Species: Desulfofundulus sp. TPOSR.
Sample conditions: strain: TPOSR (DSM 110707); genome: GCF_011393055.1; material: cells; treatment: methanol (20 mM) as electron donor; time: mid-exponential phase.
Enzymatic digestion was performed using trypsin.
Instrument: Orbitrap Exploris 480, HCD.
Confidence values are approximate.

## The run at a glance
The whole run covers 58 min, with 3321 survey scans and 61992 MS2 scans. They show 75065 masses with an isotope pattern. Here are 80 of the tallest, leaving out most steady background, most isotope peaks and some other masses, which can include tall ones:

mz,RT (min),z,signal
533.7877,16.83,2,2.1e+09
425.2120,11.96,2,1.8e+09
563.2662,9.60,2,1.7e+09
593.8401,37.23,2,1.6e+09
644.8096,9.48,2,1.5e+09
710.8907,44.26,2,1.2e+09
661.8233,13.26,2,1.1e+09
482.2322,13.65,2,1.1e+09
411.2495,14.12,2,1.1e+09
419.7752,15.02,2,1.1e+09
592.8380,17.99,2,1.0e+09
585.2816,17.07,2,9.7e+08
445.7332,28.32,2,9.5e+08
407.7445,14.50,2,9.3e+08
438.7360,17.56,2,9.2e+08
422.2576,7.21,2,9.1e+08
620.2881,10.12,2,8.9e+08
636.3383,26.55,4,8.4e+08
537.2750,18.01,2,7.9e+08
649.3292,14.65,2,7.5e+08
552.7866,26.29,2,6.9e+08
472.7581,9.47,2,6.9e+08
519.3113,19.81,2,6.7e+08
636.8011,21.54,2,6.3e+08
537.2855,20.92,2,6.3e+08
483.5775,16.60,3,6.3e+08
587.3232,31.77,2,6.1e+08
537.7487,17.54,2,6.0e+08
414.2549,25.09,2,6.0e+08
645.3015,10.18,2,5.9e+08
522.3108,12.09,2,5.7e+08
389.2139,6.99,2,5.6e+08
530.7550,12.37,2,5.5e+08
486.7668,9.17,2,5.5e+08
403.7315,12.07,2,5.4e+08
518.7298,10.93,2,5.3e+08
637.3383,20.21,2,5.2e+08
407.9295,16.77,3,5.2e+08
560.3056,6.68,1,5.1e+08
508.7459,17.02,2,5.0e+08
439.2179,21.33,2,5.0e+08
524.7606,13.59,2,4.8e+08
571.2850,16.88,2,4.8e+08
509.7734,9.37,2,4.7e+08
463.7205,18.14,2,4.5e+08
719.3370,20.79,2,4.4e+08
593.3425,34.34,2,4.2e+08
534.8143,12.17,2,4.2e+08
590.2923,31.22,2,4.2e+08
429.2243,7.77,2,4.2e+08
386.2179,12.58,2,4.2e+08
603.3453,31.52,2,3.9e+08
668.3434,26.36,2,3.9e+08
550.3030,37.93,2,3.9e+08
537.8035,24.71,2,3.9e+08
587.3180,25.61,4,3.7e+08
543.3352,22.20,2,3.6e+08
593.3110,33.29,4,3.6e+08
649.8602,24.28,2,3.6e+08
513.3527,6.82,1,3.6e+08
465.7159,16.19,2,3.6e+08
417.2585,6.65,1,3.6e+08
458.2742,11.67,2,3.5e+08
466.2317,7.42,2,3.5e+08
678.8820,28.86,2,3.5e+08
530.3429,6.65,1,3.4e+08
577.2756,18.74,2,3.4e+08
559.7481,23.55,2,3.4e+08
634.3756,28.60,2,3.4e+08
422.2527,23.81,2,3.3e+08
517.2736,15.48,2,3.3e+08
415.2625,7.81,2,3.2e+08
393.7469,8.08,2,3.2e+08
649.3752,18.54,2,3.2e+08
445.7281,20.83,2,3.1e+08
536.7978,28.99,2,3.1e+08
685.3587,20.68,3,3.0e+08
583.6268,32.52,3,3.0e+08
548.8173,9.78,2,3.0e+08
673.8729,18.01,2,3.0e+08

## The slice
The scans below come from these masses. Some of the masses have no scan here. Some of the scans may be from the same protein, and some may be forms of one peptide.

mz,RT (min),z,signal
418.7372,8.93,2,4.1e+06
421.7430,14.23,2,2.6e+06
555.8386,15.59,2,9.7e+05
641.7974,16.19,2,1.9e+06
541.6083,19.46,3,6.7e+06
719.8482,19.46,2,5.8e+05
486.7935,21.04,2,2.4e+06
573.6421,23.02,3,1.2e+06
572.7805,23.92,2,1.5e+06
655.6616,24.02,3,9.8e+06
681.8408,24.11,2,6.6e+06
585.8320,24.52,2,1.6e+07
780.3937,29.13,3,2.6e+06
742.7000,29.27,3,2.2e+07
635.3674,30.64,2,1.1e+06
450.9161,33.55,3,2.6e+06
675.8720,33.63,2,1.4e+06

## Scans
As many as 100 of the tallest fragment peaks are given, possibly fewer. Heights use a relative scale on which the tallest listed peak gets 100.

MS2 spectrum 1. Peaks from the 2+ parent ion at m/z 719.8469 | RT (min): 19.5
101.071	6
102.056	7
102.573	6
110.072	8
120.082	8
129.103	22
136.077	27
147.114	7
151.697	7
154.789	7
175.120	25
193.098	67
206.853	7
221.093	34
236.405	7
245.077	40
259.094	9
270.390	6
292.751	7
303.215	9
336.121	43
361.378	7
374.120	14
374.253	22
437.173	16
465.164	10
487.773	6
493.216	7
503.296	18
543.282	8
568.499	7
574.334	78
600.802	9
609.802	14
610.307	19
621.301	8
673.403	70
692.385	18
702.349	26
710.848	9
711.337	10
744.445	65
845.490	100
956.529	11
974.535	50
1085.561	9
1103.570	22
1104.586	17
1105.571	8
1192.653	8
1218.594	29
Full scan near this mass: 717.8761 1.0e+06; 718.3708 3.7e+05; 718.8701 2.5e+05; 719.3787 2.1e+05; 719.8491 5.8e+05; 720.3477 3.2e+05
Annotation: y1 +R 175.120, y2 +K 303.215, y3 +A 374.253, y4 +E 503.296, y5 +A 574.334, y6 +V 673.403, y7 +A 744.445, y8 +T 845.490, y9 +E 974.535, y9++ 487.773, y10 +E 1103.570, y11 +D 1218.594, y11++ 609.802, b2 +GY 221.093, b3 +D 336.121, b4 +E 465.164, y9-H2O 956.529, y10-H2O 1085.561, y10-H2O++ 543.282, y11-H2O++ 600.802, a2 193.098, parent-H2O++ 710.848, parent-NH3++ 711.337, internal DE 245.077, internal EE 259.094, internal DEE 374.120, imm E 102.056, imm Y 136.077, y11++ iso1 610.307
Possible identities:
- GYDEETAVAEAKR | 99%
Source protein: Glutamate synthase (NADPH/NADH) small chain (SAMN02745219_02206, A0A1M6I5E3, Desulfofundulus thermosubterraneus)

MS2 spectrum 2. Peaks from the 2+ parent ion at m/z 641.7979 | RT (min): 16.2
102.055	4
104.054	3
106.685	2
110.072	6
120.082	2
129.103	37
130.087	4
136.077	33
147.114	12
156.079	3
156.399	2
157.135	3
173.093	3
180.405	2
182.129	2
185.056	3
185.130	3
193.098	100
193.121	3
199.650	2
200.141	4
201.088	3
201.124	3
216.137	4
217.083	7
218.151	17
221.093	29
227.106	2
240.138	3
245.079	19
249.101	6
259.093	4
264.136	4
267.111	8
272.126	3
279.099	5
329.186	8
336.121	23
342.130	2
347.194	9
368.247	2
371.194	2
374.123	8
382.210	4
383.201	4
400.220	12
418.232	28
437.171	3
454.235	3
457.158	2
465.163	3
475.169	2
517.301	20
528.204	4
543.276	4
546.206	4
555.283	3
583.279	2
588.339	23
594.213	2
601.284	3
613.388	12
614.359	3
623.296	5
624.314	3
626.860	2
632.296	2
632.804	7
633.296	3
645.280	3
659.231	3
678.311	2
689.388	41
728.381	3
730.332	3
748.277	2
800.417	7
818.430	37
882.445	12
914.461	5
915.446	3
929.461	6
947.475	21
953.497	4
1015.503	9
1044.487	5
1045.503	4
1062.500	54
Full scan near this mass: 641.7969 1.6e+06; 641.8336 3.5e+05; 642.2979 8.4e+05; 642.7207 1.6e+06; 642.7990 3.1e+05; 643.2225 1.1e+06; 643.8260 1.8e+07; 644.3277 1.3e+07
Relative to scan 1, the neutral mass is about 156.10 Da lighter. The peaks in common include that scan's b2, b3 and b4. Shifted by that mass: that scan's y2 to 147.114 (y1 here), y3 to 218.151 (y2 here), y4 to 347.194 (y3 here), y5 to 418.232 (y4 here), y6 to 517.301 (y5 here).
Annotation: y1 +K 147.114, y2 +A 218.151, y3 +E 347.194, y4 +A 418.232, y5 +V 517.301, y6 +A 588.339, y7 +T 689.388, y8 +E 818.430, y9 +E 947.475, y10 +D 1062.500, b2 +GY 221.093, b3 +D 336.121, b4 +E 465.163, b5 +E 594.213, y1-H2O 129.103, y1-NH3 130.087, y2-H2O 200.141, y2-NH3 201.124, y3-H2O 329.186, y4-H2O 400.220, y8-H2O 800.417, y9-H2O 929.461, y10-H2O 1044.487, b7-H2O 748.277, a2 193.098, a4 437.171, internal TA 173.093, internal AE 201.088, internal DE-CO 217.083, internal DE 245.079, internal EE 259.093, internal AEA 272.126, internal YD 279.099, internal AVAE 371.194, internal DEE 374.123, internal DEET 475.169, imm E 102.055, imm Y 136.077
Possible identities:
- GYDEETAVAEAK | 99%
Source protein: Glutamate synthase (NADPH/NADH) small chain (SAMN02745219_02206, A0A1M6I5E3, Desulfofundulus thermosubterraneus)

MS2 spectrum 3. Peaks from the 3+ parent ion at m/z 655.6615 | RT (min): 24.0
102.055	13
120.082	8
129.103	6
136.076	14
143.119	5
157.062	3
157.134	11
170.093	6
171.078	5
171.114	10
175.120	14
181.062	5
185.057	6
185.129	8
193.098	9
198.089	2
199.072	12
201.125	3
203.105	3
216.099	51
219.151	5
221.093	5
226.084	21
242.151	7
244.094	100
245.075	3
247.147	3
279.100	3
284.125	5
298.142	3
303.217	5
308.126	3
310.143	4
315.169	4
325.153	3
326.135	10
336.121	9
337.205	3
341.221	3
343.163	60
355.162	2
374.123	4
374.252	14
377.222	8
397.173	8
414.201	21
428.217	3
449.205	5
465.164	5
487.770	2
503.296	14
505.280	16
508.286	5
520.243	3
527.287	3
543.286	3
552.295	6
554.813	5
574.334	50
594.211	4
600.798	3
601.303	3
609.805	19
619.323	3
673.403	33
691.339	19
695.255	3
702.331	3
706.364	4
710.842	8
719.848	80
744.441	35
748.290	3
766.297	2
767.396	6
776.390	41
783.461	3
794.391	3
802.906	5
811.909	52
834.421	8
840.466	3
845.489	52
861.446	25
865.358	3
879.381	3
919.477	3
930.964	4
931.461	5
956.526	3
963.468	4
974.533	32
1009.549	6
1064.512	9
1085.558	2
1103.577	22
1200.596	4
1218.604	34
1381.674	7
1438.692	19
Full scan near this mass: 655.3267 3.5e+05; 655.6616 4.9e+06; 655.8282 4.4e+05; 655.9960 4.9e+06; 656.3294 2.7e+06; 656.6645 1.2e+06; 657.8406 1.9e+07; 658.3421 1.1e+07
Against scan 1, the neutral mass is about 526.28 Da heavier. Shared peaks include that scan's y6, y7, y8, y9, y9++, y10, y11 and y11++.
Annotation: y1 +R 175.120, y2 +K 303.217, y3 +A 374.252, y4 +E 503.296, y5 +A 574.334, y6 +V 673.403, y6++ 337.205, y7 +A 744.441, y8 +T 845.489, y9 +E 974.533, y9++ 487.770, y10 +E 1103.577, y10++ 552.295, y11 +D 1218.604, y11++ 609.805, y12 +Y 1381.674, y12++ 691.339, y13 +G 1438.692, y13++ 719.848, y14++ +L 776.390, y15++ +A 811.909, y16++ +V 861.446, b2 +NE 244.094, b3 +V 343.163, b4 +A 414.201, b5 +L 527.287, y9-H2O 956.526, y10-H2O 1085.558, y10-H2O++ 543.286, y11-H2O 1200.596, y11-H2O++ 600.798, y13-H2O++ 710.842, y15-H2O++ 802.906, b2-H2O 226.084, b3-H2O 325.153, b3-NH3 326.135, b4-NH3 397.173, a2 216.099, a3 315.169, internal VA-CO 143.119, internal AL-CO 157.134, internal VA 171.114, internal AL 185.129, internal GY-CO 193.098, internal GY 221.093, internal ALG 242.151, internal YD 279.100, internal GYD 336.121, internal VALG 341.221, internal DEE 374.123, internal LGYD 449.205, internal GYDE 465.164, imm E 102.055, imm Y 136.076, y11-H2O++ iso1 601.303
Possible identities:
- NEVALGYDEETAVAEAKR | 99%
Source protein: Glutamate synthase (NADPH/NADH) small chain (SAMN02745219_02206, A0A1M6I5E3, Desulfofundulus thermosubterraneus)

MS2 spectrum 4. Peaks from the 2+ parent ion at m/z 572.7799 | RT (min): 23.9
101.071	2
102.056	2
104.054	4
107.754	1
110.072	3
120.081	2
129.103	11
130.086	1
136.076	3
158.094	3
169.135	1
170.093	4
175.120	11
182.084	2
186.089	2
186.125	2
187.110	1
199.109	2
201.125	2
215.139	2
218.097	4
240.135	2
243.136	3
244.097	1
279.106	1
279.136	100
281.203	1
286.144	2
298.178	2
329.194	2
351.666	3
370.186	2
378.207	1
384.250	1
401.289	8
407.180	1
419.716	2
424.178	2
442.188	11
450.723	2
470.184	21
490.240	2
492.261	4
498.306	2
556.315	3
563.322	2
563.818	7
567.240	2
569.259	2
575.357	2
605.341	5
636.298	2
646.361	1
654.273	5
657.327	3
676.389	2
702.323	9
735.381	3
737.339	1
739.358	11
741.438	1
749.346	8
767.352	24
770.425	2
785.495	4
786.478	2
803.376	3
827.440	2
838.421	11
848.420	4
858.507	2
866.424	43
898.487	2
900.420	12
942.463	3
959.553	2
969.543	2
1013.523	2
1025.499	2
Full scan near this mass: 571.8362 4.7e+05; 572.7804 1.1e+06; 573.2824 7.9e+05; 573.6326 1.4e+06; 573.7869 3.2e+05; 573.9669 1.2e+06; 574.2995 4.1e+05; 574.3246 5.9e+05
Annotation: y1 +Y 182.084, y2 +P 279.136, y3 +V 378.207, y10 1013.523, b5 470.184, b6 +P 567.240, b7 +S 654.273, b8 +I 767.352, b9 +V 866.424, b8-H2O 749.346, b9-H2O 848.420, a5 442.188, a8 739.358, internal SI 201.125, internal PSI 298.178, imm M 104.054, imm H 110.072, imm Y 136.076
Possible identities:
- MGSGHPSIVPY | 99%
Source protein: Formyl-CoA transferase (SAMN02745219_00005, A0A1M6A4X7, Desulfofundulus thermosubterraneus)

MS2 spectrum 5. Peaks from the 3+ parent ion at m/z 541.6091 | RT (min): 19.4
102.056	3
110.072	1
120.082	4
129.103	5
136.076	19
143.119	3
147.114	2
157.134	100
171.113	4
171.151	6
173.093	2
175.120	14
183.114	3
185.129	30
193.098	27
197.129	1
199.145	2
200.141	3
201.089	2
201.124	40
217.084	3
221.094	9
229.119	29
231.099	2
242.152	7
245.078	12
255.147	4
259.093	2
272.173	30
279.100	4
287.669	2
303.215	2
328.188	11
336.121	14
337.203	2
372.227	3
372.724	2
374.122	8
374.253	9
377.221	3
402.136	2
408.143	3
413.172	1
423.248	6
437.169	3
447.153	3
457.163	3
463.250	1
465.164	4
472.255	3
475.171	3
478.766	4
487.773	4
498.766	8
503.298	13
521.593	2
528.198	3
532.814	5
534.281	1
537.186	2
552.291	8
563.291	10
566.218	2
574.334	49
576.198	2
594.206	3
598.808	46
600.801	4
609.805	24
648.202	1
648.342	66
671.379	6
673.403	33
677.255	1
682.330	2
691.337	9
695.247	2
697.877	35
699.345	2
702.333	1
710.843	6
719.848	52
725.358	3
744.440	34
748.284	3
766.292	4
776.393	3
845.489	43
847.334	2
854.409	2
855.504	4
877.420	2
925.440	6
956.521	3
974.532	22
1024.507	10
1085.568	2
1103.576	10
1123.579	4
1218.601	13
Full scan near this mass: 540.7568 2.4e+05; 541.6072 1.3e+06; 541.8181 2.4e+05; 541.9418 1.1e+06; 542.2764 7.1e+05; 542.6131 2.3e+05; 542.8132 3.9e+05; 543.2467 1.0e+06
Against scan 1, this peptide measures about 184.13 Da heavier. The two peak together, so the shorter may have broken off the longer in the ion source. Shared peaks include scan 1's y6, y7, y8, y9, y9++, y10, y11 and y11++.
Annotation: y1 +R 175.120, y2 +K 303.215, y3 +A 374.253, y4 +E 503.298, y5 +A 574.334, y5++ 287.669, y6 +V 673.403, y6++ 337.203, y7 +A 744.440, y7++ 372.724, y8 +T 845.489, y8++ 423.248, y9 +E 974.532, y9++ 487.773, y10 +E 1103.576, y10++ 552.291, y11 +D 1218.601, y11++ 609.805, y12++ +Y 691.337, y13++ +G 719.848, y14++ +L 776.393, b2 +AL 185.129, b3 +G 242.152, y9-H2O 956.521, y9-H2O++ 478.766, y10-H2O 1085.568, y11-H2O++ 600.801, y12-H2O++ 682.330, y13-H2O++ 710.843, a2 157.134, internal LG-CO 143.119, internal LG 171.113, internal TA 173.093, internal GY-CO 193.098, internal AK 200.141, internal AE 201.089, internal DE-CO 217.084, internal GY 221.094, internal ET 231.099, internal DE 245.078, internal EE 259.093, internal YD 279.100, internal GYD 336.121, internal DEE 374.122, internal YDE 408.143, internal GYDE 465.164, internal DEET 475.171, internal YDEE 537.186, imm E 102.056, imm Y 136.076
Possible identities:
- ALGYDEETAVAEAKR | 99%
Source protein: Glutamate synthase (NADPH/NADH) small chain (SAMN02745219_02206, A0A1M6I5E3, Desulfofundulus thermosubterraneus)

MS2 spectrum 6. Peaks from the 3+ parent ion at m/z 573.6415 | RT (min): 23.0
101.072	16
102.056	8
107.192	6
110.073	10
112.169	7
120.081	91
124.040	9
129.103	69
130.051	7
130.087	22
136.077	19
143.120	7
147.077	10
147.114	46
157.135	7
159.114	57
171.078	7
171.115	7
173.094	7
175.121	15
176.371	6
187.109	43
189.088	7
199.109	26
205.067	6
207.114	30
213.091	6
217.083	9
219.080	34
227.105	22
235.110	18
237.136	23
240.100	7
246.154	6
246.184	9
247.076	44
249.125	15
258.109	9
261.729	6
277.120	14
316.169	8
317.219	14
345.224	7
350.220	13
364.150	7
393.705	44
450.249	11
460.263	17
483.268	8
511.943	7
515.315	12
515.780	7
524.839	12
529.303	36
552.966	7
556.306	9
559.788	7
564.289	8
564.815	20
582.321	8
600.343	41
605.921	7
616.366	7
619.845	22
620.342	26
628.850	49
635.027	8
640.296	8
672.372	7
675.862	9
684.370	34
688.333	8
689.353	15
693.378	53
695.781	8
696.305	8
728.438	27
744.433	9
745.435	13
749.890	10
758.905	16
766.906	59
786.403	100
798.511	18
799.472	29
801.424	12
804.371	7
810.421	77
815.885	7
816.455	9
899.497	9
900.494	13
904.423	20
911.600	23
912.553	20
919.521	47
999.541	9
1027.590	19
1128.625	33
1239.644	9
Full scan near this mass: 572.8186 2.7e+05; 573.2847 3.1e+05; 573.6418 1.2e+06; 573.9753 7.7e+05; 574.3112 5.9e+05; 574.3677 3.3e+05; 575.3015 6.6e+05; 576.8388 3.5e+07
Annotation: y1 +K 147.114, y2 +V 246.184, y3 +A 317.219, y3++ 159.114, y5 +PD 529.303, y6 +A 600.343, y7 +K 728.438, y8 +A 799.472, y9 +L 912.553, y10 +D 1027.590, y11 +T 1128.625, y11++ 564.815, y12++ +Q 628.850, y13++ +E 693.378, y14++ +F 766.906, y15++ +S 810.421, b2 +VS 187.109, y1-H2O 129.103, y1-NH3 130.087, y6-H2O 582.321, y11-NH3++ 556.306, y12-NH3 1239.644, y12-H2O++ 619.845, y12-NH3++ 620.342, y13-H2O++ 684.370, y15-H2O++ 801.424, b3-H2O 316.169, internal AV-CO 143.120, internal AV 171.115, internal TD-CO 189.088, internal SF-CO 207.114, internal TD 217.083, internal SF 235.110, internal EQ-H2O 240.100, internal FE-CO 249.125, internal EQ 258.109, internal FE 277.120, internal SFE 364.150, imm Q 101.072, imm E 102.056, imm F 120.081
Possible identities:
- VSFEQTDLAKAPDAVK | 99%
Source protein: Immunoglobulin-like domain of spore germination (SAMN02745219_01996, A0A1M6HEX4, Desulfofundulus thermosubterraneus)

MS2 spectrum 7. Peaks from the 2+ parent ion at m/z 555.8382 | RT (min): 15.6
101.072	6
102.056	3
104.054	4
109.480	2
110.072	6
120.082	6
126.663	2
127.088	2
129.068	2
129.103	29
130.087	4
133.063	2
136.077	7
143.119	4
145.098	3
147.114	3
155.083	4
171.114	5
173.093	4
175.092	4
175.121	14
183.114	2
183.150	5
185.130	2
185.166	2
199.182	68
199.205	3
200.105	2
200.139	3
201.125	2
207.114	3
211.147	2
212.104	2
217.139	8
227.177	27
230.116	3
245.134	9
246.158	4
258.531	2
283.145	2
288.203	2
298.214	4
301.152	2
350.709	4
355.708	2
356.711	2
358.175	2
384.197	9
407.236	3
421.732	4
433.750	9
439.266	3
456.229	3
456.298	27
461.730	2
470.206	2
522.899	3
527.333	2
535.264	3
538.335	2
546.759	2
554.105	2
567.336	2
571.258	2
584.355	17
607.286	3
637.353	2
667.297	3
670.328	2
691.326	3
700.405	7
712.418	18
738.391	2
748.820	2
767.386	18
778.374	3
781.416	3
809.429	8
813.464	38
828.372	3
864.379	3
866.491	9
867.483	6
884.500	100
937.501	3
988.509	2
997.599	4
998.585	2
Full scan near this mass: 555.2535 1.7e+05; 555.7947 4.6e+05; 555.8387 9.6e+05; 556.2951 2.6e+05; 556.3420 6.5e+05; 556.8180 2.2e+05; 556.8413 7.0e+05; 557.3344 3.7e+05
Annotation: y1 +R 175.121, y2 +A 246.158, y4 +PI 456.298, y5 +Q 584.355, y6 +Q 712.418, y6++ 356.711, y7 +T 813.464, y7++ 407.236, y8 +A 884.500, b2 +LI 227.177, b3 +A 298.214, y4-NH3 439.266, y8-H2O 866.491, y8-NH3 867.483, y8-H2O++ 433.750, a2 199.182, internal AT-CO 145.098, internal AT-H2O 155.083, internal AT 173.093, internal PI-CO 183.150, internal IA 185.130, internal PI 211.147, internal TQ-H2O 212.104, internal TQ 230.116, internal ATQ 301.152, internal TQQ 358.175, imm Q 101.072
Possible identities:
- LIATQQPIAR | 99%
Source protein: Phosphate-specific transport system accessory protein PhoU (SAMN02745219_00663, A0A1M6CFH1, Desulfofundulus thermosubterraneus)

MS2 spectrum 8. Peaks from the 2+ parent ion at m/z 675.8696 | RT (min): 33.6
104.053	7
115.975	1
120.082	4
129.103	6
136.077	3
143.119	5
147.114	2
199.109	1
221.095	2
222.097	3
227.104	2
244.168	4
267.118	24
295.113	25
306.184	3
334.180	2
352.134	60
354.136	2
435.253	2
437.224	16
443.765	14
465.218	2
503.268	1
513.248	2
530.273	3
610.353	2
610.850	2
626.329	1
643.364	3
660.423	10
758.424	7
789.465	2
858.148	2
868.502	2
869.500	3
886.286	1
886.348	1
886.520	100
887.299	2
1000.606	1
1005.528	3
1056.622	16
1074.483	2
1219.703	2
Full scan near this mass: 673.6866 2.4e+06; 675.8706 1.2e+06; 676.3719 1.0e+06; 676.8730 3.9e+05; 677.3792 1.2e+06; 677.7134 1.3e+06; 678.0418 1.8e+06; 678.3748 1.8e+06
Annotation: y1 +K 147.114, y2 +P 244.168, y5 +FRL 660.423, y6 +E 789.465, y7 +P 886.520, y7++ 443.765, y9 +GI 1056.622, y10 +Y 1219.703, y10++ 610.353, b2 +MY 295.113, b3 +G 352.134, b4 +I 465.218, y1-H2O 129.103, y7-H2O 868.502, y7-NH3 869.500, y7-NH3++ 435.253, a2 267.118, a4 437.224, internal PE-CO 199.109, internal YG 221.095, internal PE 227.104, internal YGI 334.180, internal PEFR 530.273, internal PEFRL 643.364, imm M 104.053, imm F 120.082, imm Y 136.077, y10++ iso1 610.850
Possible identities:
- MYGIPEFRLPK | 99%
Source protein: Glutamate synthase (NADPH/NADH) small chain (SAMN02745219_02206, A0A1M6I5E3, Desulfofundulus thermosubterraneus)

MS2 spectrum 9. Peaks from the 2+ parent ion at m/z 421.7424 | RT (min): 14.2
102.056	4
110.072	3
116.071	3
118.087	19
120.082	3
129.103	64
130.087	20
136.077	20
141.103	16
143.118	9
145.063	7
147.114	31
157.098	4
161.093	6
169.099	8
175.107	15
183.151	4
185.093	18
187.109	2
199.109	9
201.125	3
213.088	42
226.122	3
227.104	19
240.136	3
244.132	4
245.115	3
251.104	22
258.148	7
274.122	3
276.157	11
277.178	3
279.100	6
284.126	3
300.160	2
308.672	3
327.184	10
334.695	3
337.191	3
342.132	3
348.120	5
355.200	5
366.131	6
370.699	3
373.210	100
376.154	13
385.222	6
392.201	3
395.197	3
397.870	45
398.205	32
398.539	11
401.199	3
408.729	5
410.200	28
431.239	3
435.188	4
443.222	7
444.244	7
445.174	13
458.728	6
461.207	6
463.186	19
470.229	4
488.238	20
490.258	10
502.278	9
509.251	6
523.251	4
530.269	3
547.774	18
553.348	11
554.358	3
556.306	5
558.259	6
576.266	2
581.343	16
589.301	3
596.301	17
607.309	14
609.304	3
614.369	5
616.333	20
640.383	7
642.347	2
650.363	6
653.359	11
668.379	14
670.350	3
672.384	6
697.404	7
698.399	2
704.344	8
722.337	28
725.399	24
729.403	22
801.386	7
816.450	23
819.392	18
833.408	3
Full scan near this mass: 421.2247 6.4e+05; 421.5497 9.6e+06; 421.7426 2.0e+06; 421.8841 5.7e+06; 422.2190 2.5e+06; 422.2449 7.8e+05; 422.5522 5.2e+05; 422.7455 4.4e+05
Annotation: y1 +V 118.087, y2 +G 175.107, y6 614.369, y7 +D 729.403, b3 +LDR 385.222, b5 +PV 581.343, b6 +S 668.379, b6++ 334.695, b7 +G 725.399, y2-H2O 157.098, y3-H2O 244.132, b6-H2O 650.363, a2 201.125, a5 553.348, a6 640.383, a7 697.404
Possible identities:
- LDRPVSGV | 80%
Source protein: Immunoglobulin-like domain of spore germination (SAMN02745219_01996, A0A1M6HEX4, Desulfofundulus thermosubterraneus), if the peptide is right

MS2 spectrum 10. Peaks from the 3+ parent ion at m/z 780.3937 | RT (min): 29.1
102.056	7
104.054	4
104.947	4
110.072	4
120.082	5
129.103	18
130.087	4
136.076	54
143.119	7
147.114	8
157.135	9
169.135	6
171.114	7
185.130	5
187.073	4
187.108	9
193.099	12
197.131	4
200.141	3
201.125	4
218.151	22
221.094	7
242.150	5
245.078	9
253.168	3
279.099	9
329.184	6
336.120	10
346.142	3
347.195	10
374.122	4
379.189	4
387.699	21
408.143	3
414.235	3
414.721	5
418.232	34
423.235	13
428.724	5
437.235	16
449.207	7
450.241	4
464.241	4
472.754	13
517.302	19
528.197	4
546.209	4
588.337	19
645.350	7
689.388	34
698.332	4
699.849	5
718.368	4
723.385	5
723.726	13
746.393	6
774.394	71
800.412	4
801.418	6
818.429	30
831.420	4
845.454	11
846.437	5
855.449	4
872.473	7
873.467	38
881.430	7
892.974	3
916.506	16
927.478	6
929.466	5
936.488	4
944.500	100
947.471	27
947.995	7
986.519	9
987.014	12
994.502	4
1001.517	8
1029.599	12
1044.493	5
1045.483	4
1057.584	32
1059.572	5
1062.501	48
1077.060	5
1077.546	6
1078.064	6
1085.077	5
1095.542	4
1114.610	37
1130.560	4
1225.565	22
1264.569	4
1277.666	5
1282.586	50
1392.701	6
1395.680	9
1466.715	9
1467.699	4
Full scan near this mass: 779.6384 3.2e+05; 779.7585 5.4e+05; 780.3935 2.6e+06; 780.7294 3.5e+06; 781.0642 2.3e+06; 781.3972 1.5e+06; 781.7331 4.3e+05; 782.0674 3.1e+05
Relative to scan 2, the neutral mass is about 1056.58 Da heavier. The peaks in common include scan 2's y3, y4, y5, y6, y7, y8, y9 and y10. Shifted by that mass: scan 2's b2 to 1277.666 (b11 here), b3 to 1392.701 (b12 here).
Annotation: y1 +K 147.114, y2 +A 218.151, y3 +E 347.195, y4 +A 418.232, y5 +V 517.302, y6 +A 588.337, y7 +T 689.388, y8 +E 818.429, y9 +E 947.471, y10 +D 1062.501, y11 +Y 1225.565, y12 +G 1282.586, y13 +L 1395.680, y14 +A 1466.715, b5 645.350, b6 +E 774.394, b6++ 387.699, b7 +V 873.467, b7++ 437.235, b8 +A 944.500, b8++ 472.754, b9 +L 1057.584, b10 +G 1114.610, b11 +Y 1277.666, b12 +D 1392.701, y1-H2O 129.103, y1-NH3 130.087, y2-H2O 200.141, y2-NH3 201.125, y3-H2O 329.184, y8-H2O 800.412, y9-H2O 929.466, y10-H2O 1044.493, y10-NH3 1045.483, y12-H2O 1264.569, b2-NH3 253.168, b6-NH3++ 379.189, b7-H2O 855.449, b7-NH3++ 428.724, b8-NH3 927.478, b8-NH3++ 464.241, a8 916.506, internal VA-CO 143.119, internal AL-CO 157.135, internal VA 171.114, internal AL 185.130, internal GY-CO 193.099, internal GY 221.094, internal ALG 242.150, internal DE 245.078, internal YD 279.099, internal GYD 336.120, internal DEE 374.122, internal YDE 408.143, internal LGYD 449.207, imm E 102.056, imm F 120.082, imm Y 136.076
Possible identities:
- IRNFNEVALGYDEETAVAEAK | 99%
Source protein: Glutamate synthase (NADPH/NADH) small chain (SAMN02745219_02206, A0A1M6I5E3, Desulfofundulus thermosubterraneus)

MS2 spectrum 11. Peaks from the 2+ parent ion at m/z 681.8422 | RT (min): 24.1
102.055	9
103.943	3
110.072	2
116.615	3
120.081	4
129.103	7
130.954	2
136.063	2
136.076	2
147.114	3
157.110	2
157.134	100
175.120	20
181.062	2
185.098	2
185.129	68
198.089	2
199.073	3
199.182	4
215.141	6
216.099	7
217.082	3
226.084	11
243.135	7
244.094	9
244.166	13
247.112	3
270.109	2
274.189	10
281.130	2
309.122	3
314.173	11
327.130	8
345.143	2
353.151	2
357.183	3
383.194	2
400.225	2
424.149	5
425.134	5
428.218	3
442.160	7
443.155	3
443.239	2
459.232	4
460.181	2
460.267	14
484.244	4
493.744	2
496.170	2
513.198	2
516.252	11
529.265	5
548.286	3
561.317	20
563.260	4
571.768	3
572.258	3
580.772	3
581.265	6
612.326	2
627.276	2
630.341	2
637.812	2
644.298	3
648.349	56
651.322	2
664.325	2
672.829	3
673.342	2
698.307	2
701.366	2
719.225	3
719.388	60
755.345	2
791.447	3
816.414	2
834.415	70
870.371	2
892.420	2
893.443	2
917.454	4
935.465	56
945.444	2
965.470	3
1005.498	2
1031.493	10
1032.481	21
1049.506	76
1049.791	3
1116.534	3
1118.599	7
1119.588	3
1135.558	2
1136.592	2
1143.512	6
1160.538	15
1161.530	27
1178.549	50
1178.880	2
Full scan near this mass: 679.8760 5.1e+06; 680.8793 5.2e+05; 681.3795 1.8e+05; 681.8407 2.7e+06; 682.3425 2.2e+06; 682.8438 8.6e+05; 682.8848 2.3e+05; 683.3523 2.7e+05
Annotation: y1 +R 175.120, y2 +V 274.189, y3 +W 460.267, y4 +T 561.317, y5 +S 648.349, y6 +A 719.388, y7 +D 834.415, y8 +T 935.465, y9 +N 1049.506, y10 +E 1178.549, b2 +AL 185.129, b3 +E 314.173, b4 +N 428.218, b5 +T 529.265, b6 +D 644.298, y1-H2O 157.110, y3-NH3 443.239, y5-H2O 630.341, y8-H2O 917.454, y8-H2O++ 459.232, y9-H2O 1031.493, y9-NH3 1032.481, y9-H2O++ 516.252, y10-H2O 1160.538, y10-NH3 1161.530, y10-H2O++ 580.772, y10-NH3++ 581.265, y11-NH3++ 637.812, b7-NH3 698.307, a2 157.134, parent-H2O++ 672.829, internal NT-H2O 198.089, internal TD-H2O 199.073, internal LE-CO 215.141, internal NT 216.099, internal TD 217.082, internal EN-H2O 226.084, internal LE 243.135, internal EN 244.094, internal ENT-H2O 327.130, internal ENT 345.143, imm E 102.055
Possible identities:
- ALENTDASTWVR | 99%
Source protein: Immunoglobulin-like domain of spore germination (SAMN02745219_01996, A0A1M6HEX4, Desulfofundulus thermosubterraneus)

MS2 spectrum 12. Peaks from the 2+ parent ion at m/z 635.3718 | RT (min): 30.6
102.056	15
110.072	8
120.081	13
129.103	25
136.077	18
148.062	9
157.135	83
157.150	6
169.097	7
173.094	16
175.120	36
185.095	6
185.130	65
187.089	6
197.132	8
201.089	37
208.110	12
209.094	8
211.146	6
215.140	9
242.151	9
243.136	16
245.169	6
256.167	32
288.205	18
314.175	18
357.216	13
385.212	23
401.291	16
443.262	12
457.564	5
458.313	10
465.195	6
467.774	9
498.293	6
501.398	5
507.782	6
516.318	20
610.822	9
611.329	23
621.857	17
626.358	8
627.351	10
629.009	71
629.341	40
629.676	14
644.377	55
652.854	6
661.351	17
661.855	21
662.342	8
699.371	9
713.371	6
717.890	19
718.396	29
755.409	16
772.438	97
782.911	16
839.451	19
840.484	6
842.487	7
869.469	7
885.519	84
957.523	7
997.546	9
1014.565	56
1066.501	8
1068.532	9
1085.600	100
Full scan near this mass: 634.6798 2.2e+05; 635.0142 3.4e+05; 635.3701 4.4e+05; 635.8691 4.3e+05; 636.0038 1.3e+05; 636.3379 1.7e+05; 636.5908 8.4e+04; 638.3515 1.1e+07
Annotation: y1 +R 175.120, y2 +L 288.205, y3 +I 401.291, y4 +D 516.318, y5 +Q 644.377, y6 +Q 772.438, y7 +L 885.519, y7++ 443.262, y8 +E 1014.565, y8++ 507.782, y9 +A 1085.600, b2 +AL 185.130, b3 +A 256.167, b4 +E 385.212, b5 +L 498.293, b6 +Q 626.358, y5-NH3 627.351, y5-NH3++ 314.175, y6-NH3 755.409, y8-NH3 997.546, a2 157.135, a4 357.216, internal AE-CO 173.094, internal AE 201.089, internal EL-CO 215.140, internal LQ 242.151, internal EL 243.136, imm E 102.056
Possible identities:
- ALAELQQDILR | 90%
Source protein: Phosphate-specific transport system accessory protein PhoU (SAMN02745219_00663, A0A1M6CFH1, Desulfofundulus thermosubterraneus)

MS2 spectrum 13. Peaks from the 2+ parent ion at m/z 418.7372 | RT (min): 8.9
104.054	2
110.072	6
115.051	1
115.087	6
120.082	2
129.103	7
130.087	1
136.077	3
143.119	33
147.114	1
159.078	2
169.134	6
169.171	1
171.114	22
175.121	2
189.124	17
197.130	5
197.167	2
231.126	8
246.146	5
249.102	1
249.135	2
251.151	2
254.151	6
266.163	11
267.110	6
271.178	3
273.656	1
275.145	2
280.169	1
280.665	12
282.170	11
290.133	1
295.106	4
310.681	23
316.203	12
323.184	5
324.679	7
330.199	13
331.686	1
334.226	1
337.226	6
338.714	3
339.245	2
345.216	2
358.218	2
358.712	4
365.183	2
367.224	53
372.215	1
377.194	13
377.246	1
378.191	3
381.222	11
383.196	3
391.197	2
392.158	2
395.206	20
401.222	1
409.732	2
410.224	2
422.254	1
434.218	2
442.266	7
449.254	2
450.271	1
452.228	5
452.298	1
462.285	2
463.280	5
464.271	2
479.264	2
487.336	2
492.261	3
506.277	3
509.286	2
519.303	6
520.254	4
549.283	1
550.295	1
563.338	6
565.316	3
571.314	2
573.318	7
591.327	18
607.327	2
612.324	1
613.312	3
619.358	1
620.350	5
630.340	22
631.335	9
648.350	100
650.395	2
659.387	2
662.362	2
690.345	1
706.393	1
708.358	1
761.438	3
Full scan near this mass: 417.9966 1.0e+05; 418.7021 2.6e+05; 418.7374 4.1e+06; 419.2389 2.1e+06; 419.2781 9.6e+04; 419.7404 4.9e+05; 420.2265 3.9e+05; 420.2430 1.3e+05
Annotation: y2 +IG 189.124, y3 +G 246.146, y4 +V 345.216, y5 +P 442.266, y6 +E 571.314, b2 +KH 266.163, b3 +E 395.206, b4 +P 492.261, b5 +V 591.327, b6 +G 648.350, b6++ 324.679, b7 +I 761.438, b7++ 381.222, y2-H2O 171.114, b2-NH3 249.135, b3-H2O 377.194, b5-H2O 573.318, b6-H2O 630.340, b7-H2O++ 372.215, parent-H2O++ 409.732, parent-NH3++ 410.224, internal PV-CO 169.134, internal PV 197.130, internal HE-H2O 249.102, internal PVG 254.151, internal HE 267.110, internal EPVG 383.196, imm H 110.072
Possible identities:
- KHEPVGIG | 99%
Source protein: Glutamate synthase (NADPH/NADH) small chain (SAMN02745219_02206, A0A1M6I5E3, Desulfofundulus thermosubterraneus)

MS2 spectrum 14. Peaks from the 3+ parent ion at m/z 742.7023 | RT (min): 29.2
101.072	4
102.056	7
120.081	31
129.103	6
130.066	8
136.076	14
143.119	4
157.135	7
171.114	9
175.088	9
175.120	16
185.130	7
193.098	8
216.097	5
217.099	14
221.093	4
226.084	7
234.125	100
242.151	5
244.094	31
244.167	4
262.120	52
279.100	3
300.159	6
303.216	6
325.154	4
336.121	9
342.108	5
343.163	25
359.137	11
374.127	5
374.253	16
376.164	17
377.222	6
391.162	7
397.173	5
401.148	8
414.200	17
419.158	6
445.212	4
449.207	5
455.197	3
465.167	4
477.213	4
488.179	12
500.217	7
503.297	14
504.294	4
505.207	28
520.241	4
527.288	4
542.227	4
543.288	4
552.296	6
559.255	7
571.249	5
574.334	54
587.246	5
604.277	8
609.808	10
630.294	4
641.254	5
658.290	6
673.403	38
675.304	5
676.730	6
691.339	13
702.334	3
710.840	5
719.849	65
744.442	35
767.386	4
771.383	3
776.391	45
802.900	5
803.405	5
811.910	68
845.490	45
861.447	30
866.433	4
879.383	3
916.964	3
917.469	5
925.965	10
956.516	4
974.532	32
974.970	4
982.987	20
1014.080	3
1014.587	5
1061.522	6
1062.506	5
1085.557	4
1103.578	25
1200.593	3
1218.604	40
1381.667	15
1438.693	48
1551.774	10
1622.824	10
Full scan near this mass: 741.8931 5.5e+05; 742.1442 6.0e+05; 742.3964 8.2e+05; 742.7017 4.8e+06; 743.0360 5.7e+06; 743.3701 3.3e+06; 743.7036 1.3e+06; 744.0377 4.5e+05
Against scan 3, this peptide measures about 261.12 Da heavier. Recurring here: that scan's y11++, y12, y12++, y13, y13++, y14++, y15++ and y16++. Shifted by that mass: that scan's b2 to 505.207 (b4 here), b3 to 604.277 (b5 here).
Annotation: y1 +R 175.120, y2 +K 303.216, y3 +A 374.253, y4 +E 503.297, y5 +A 574.334, y6 +V 673.403, y7 +A 744.442, y8 +T 845.490, y9 +E 974.532, y10 +E 1103.578, y10++ 552.296, y11 +D 1218.604, y11++ 609.808, y12 +Y 1381.667, y12++ 691.339, y13 +G 1438.693, y13++ 719.849, y14 +L 1551.774, y14++ 776.391, y15 +A 1622.824, y15++ 811.910, y16++ +V 861.447, y17++ +E 925.965, y18++ +N 982.987, b2 +NF 262.120, b3 +N 376.164, b4 +E 505.207, b5 +V 604.277, y9-H2O 956.516, y10-H2O 1085.557, y10-H2O++ 543.288, y11-H2O 1200.593, y13-H2O++ 710.840, y14-H2O++ 767.386, y15-H2O++ 802.900, y17-H2O++ 916.964, b3-NH3 359.137, b4-NH3 488.179, b5-NH3 587.246, b6-NH3 658.290, a2 234.125, a4 477.213, internal VA-CO 143.119, internal AL-CO 157.135, internal VA 171.114, internal AL 185.130, internal GY-CO 193.098, internal NE-CO 216.097, internal GY 221.093, internal NE-H2O 226.084, internal ALG 242.151, internal NE 244.094, internal YD 279.100, internal EVA 300.159, internal NEV-H2O 325.154, internal GYD 336.121, internal NEV 343.163, internal FNE 391.162, internal NEVA 414.200, internal LGYD 449.207, internal GYDE 465.167, imm E 102.056, imm F 120.081, imm Y 136.076, y15-H2O++ iso1 803.405, y17-H2O++ iso1 917.469
Possible identities:
- NFNEVALGYDEETAVAEAKR | 99%
Source protein: Glutamate synthase (NADPH/NADH) small chain (SAMN02745219_02206, A0A1M6I5E3, Desulfofundulus thermosubterraneus)

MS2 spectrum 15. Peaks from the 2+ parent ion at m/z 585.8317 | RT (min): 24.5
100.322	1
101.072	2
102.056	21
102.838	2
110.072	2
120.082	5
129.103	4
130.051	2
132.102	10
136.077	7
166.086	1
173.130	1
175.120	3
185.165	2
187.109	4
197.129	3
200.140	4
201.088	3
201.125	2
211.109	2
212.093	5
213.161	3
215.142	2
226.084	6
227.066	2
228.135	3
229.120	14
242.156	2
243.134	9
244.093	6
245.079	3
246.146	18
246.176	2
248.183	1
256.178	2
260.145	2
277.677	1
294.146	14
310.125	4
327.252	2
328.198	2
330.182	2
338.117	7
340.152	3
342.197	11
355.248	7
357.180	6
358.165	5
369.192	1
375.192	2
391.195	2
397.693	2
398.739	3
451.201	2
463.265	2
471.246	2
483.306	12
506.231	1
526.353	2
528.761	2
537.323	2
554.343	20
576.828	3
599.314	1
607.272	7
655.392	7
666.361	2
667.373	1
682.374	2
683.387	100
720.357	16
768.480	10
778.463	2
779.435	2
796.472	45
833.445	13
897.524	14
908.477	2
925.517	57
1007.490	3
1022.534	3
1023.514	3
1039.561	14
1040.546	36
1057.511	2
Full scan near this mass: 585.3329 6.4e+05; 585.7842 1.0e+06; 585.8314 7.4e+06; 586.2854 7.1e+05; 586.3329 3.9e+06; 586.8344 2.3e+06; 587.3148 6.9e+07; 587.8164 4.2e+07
Annotation: y1 +L 132.102, y2 +N 246.146, y3 +E 375.192, b2 +RV 256.178, b3 +V 355.248, b4 +Q 483.306, b5 +A 554.343, b5++ 277.677, b6 +E 683.387, b6++ 342.197, b7 +I 796.472, b7++ 398.739, b8 +E 925.517, b8++ 463.265, b9 +N 1039.561, y2-H2O 228.135, y2-NH3 229.120, y3-H2O 357.180, y3-NH3 358.165, y4-NH3 471.246, y5-H2O 599.314, b5-NH3 537.323, b6-NH3 666.361, b7-H2O 778.463, b7-NH3 779.435, b8-NH3 908.477, b9-NH3 1022.534, a3 327.252, a5 526.353, a6 655.392, a7 768.480, a8 897.524, parent-H2O++ 576.828, internal AE 201.088, internal EI-CO 215.142, internal EN-H2O 226.084, internal EI 243.134, internal EN 244.093, imm Q 101.072, imm E 102.056
Possible identities:
- RVVQAEIENL | 99%
Source protein: Glutamate synthase (NADPH/NADH) small chain (SAMN02745219_02206, A0A1M6I5E3, Desulfofundulus thermosubterraneus)

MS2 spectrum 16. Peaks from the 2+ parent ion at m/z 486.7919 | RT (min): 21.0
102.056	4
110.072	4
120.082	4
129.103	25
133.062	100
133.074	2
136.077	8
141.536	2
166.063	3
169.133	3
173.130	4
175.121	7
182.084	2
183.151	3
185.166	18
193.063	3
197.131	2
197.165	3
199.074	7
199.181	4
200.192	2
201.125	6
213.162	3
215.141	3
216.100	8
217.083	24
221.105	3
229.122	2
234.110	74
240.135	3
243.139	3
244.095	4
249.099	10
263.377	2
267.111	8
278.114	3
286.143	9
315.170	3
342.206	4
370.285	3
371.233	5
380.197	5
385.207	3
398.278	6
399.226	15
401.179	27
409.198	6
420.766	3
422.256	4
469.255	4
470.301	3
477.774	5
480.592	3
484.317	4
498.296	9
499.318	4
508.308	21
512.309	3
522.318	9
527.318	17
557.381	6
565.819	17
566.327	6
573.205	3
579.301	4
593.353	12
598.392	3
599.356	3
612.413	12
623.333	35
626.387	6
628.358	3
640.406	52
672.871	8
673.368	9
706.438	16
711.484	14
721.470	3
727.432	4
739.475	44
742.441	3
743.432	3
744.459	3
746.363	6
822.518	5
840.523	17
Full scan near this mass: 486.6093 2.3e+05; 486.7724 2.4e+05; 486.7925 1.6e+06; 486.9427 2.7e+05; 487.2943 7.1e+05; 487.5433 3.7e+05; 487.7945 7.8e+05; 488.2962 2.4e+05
Annotation: y1 +N 133.062, y2 +T 234.110, b4 398.278, b5 +E 527.318, b6 +I 640.406, b7 +V 739.475, b8 +T 840.523, b8++ 420.766, y2-H2O 216.100, y2-NH3 217.083, y3-H2O 315.170, b7-H2O 721.470, b8-H2O 822.518, a4 370.285, a6 612.413, a7 711.484, internal VT-CO 173.130, internal IV-CO 185.166, internal VT 201.125, internal IV 213.162, internal VE 229.122, internal GVE 286.143, internal VEI 342.206, internal LGVE 399.226, imm E 102.056
Possible identities:
- KLGVEIVTN | 98%
Source protein: Glutamate synthase (NADPH/NADH) small chain (SAMN02745219_02206, A0A1M6I5E3, Desulfofundulus thermosubterraneus)

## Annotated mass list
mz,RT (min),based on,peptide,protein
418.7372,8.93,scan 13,KHEPVGIG,Glutamate synthase (NADPH/NADH) small chain (A0A1M6I5E3)
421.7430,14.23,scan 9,LDRPVSGV (uncertain),"Immunoglobulin-like domain of spore germination (A0A1M6HEX4), if the peptide is right"
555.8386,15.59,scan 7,LIATQQPIAR,Phosphate-specific transport system accessory protein PhoU (A0A1M6CFH1)
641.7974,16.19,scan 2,GYDEETAVAEAK,Glutamate synthase (NADPH/NADH) small chain (A0A1M6I5E3)
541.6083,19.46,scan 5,ALGYDEETAVAEAKR,Glutamate synthase (NADPH/NADH) small chain (A0A1M6I5E3)
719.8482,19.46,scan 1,GYDEETAVAEAKR,Glutamate synthase (NADPH/NADH) small chain (A0A1M6I5E3)
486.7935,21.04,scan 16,KLGVEIVTN,Glutamate synthase (NADPH/NADH) small chain (A0A1M6I5E3)
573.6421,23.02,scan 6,VSFEQTDLAKAPDAVK,Immunoglobulin-like domain of spore germination (A0A1M6HEX4)
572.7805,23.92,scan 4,MGSGHPSIVPY,Formyl-CoA transferase (A0A1M6A4X7)
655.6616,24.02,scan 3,NEVALGYDEETAVAEAKR,Glutamate synthase (NADPH/NADH) small chain (A0A1M6I5E3)
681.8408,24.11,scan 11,ALENTDASTWVR,Immunoglobulin-like domain of spore germination (A0A1M6HEX4)
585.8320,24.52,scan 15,RVVQAEIENL,Glutamate synthase (NADPH/NADH) small chain (A0A1M6I5E3)
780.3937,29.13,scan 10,IRNFNEVALGYDEETAVAEAK,Glutamate synthase (NADPH/NADH) small chain (A0A1M6I5E3)
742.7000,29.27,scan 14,NFNEVALGYDEETAVAEAKR,Glutamate synthase (NADPH/NADH) small chain (A0A1M6I5E3)
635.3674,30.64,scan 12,ALAELQQDILR,Phosphate-specific transport system accessory protein PhoU (A0A1M6CFH1)
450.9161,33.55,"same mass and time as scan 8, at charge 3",MYGIPEFRLPK,Glutamate synthase (NADPH/NADH) small chain (A0A1M6I5E3)
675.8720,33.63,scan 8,MYGIPEFRLPK,Glutamate synthase (NADPH/NADH) small chain (A0A1M6I5E3)

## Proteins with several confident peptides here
- Scans 1, 2, 3, 5, 8, 10, 13, 14, 15 and 16: 10 peptides of Glutamate synthase (NADPH/NADH) small chain (SAMN02745219_02206, A0A1M6I5E3, Desulfofundulus thermosubterraneus). These scans cover residues 23-44, 111-118, 183-203 and 205-213 of its 469 residues.
- Scans 6 and 11: 2 peptides of Immunoglobulin-like domain of spore germination (SAMN02745219_01996, A0A1M6HEX4, Desulfofundulus thermosubterraneus). These scans cover residues 43-58 and 63-74 of its 282 residues. Scan 9 may belong here too.
- Scans 7 and 12: 2 peptides of Phosphate-specific transport system accessory protein PhoU (SAMN02745219_00663, A0A1M6CFH1, Desulfofundulus thermosubterraneus). These scans cover residues 10-20 and 68-77 of its 219 residues.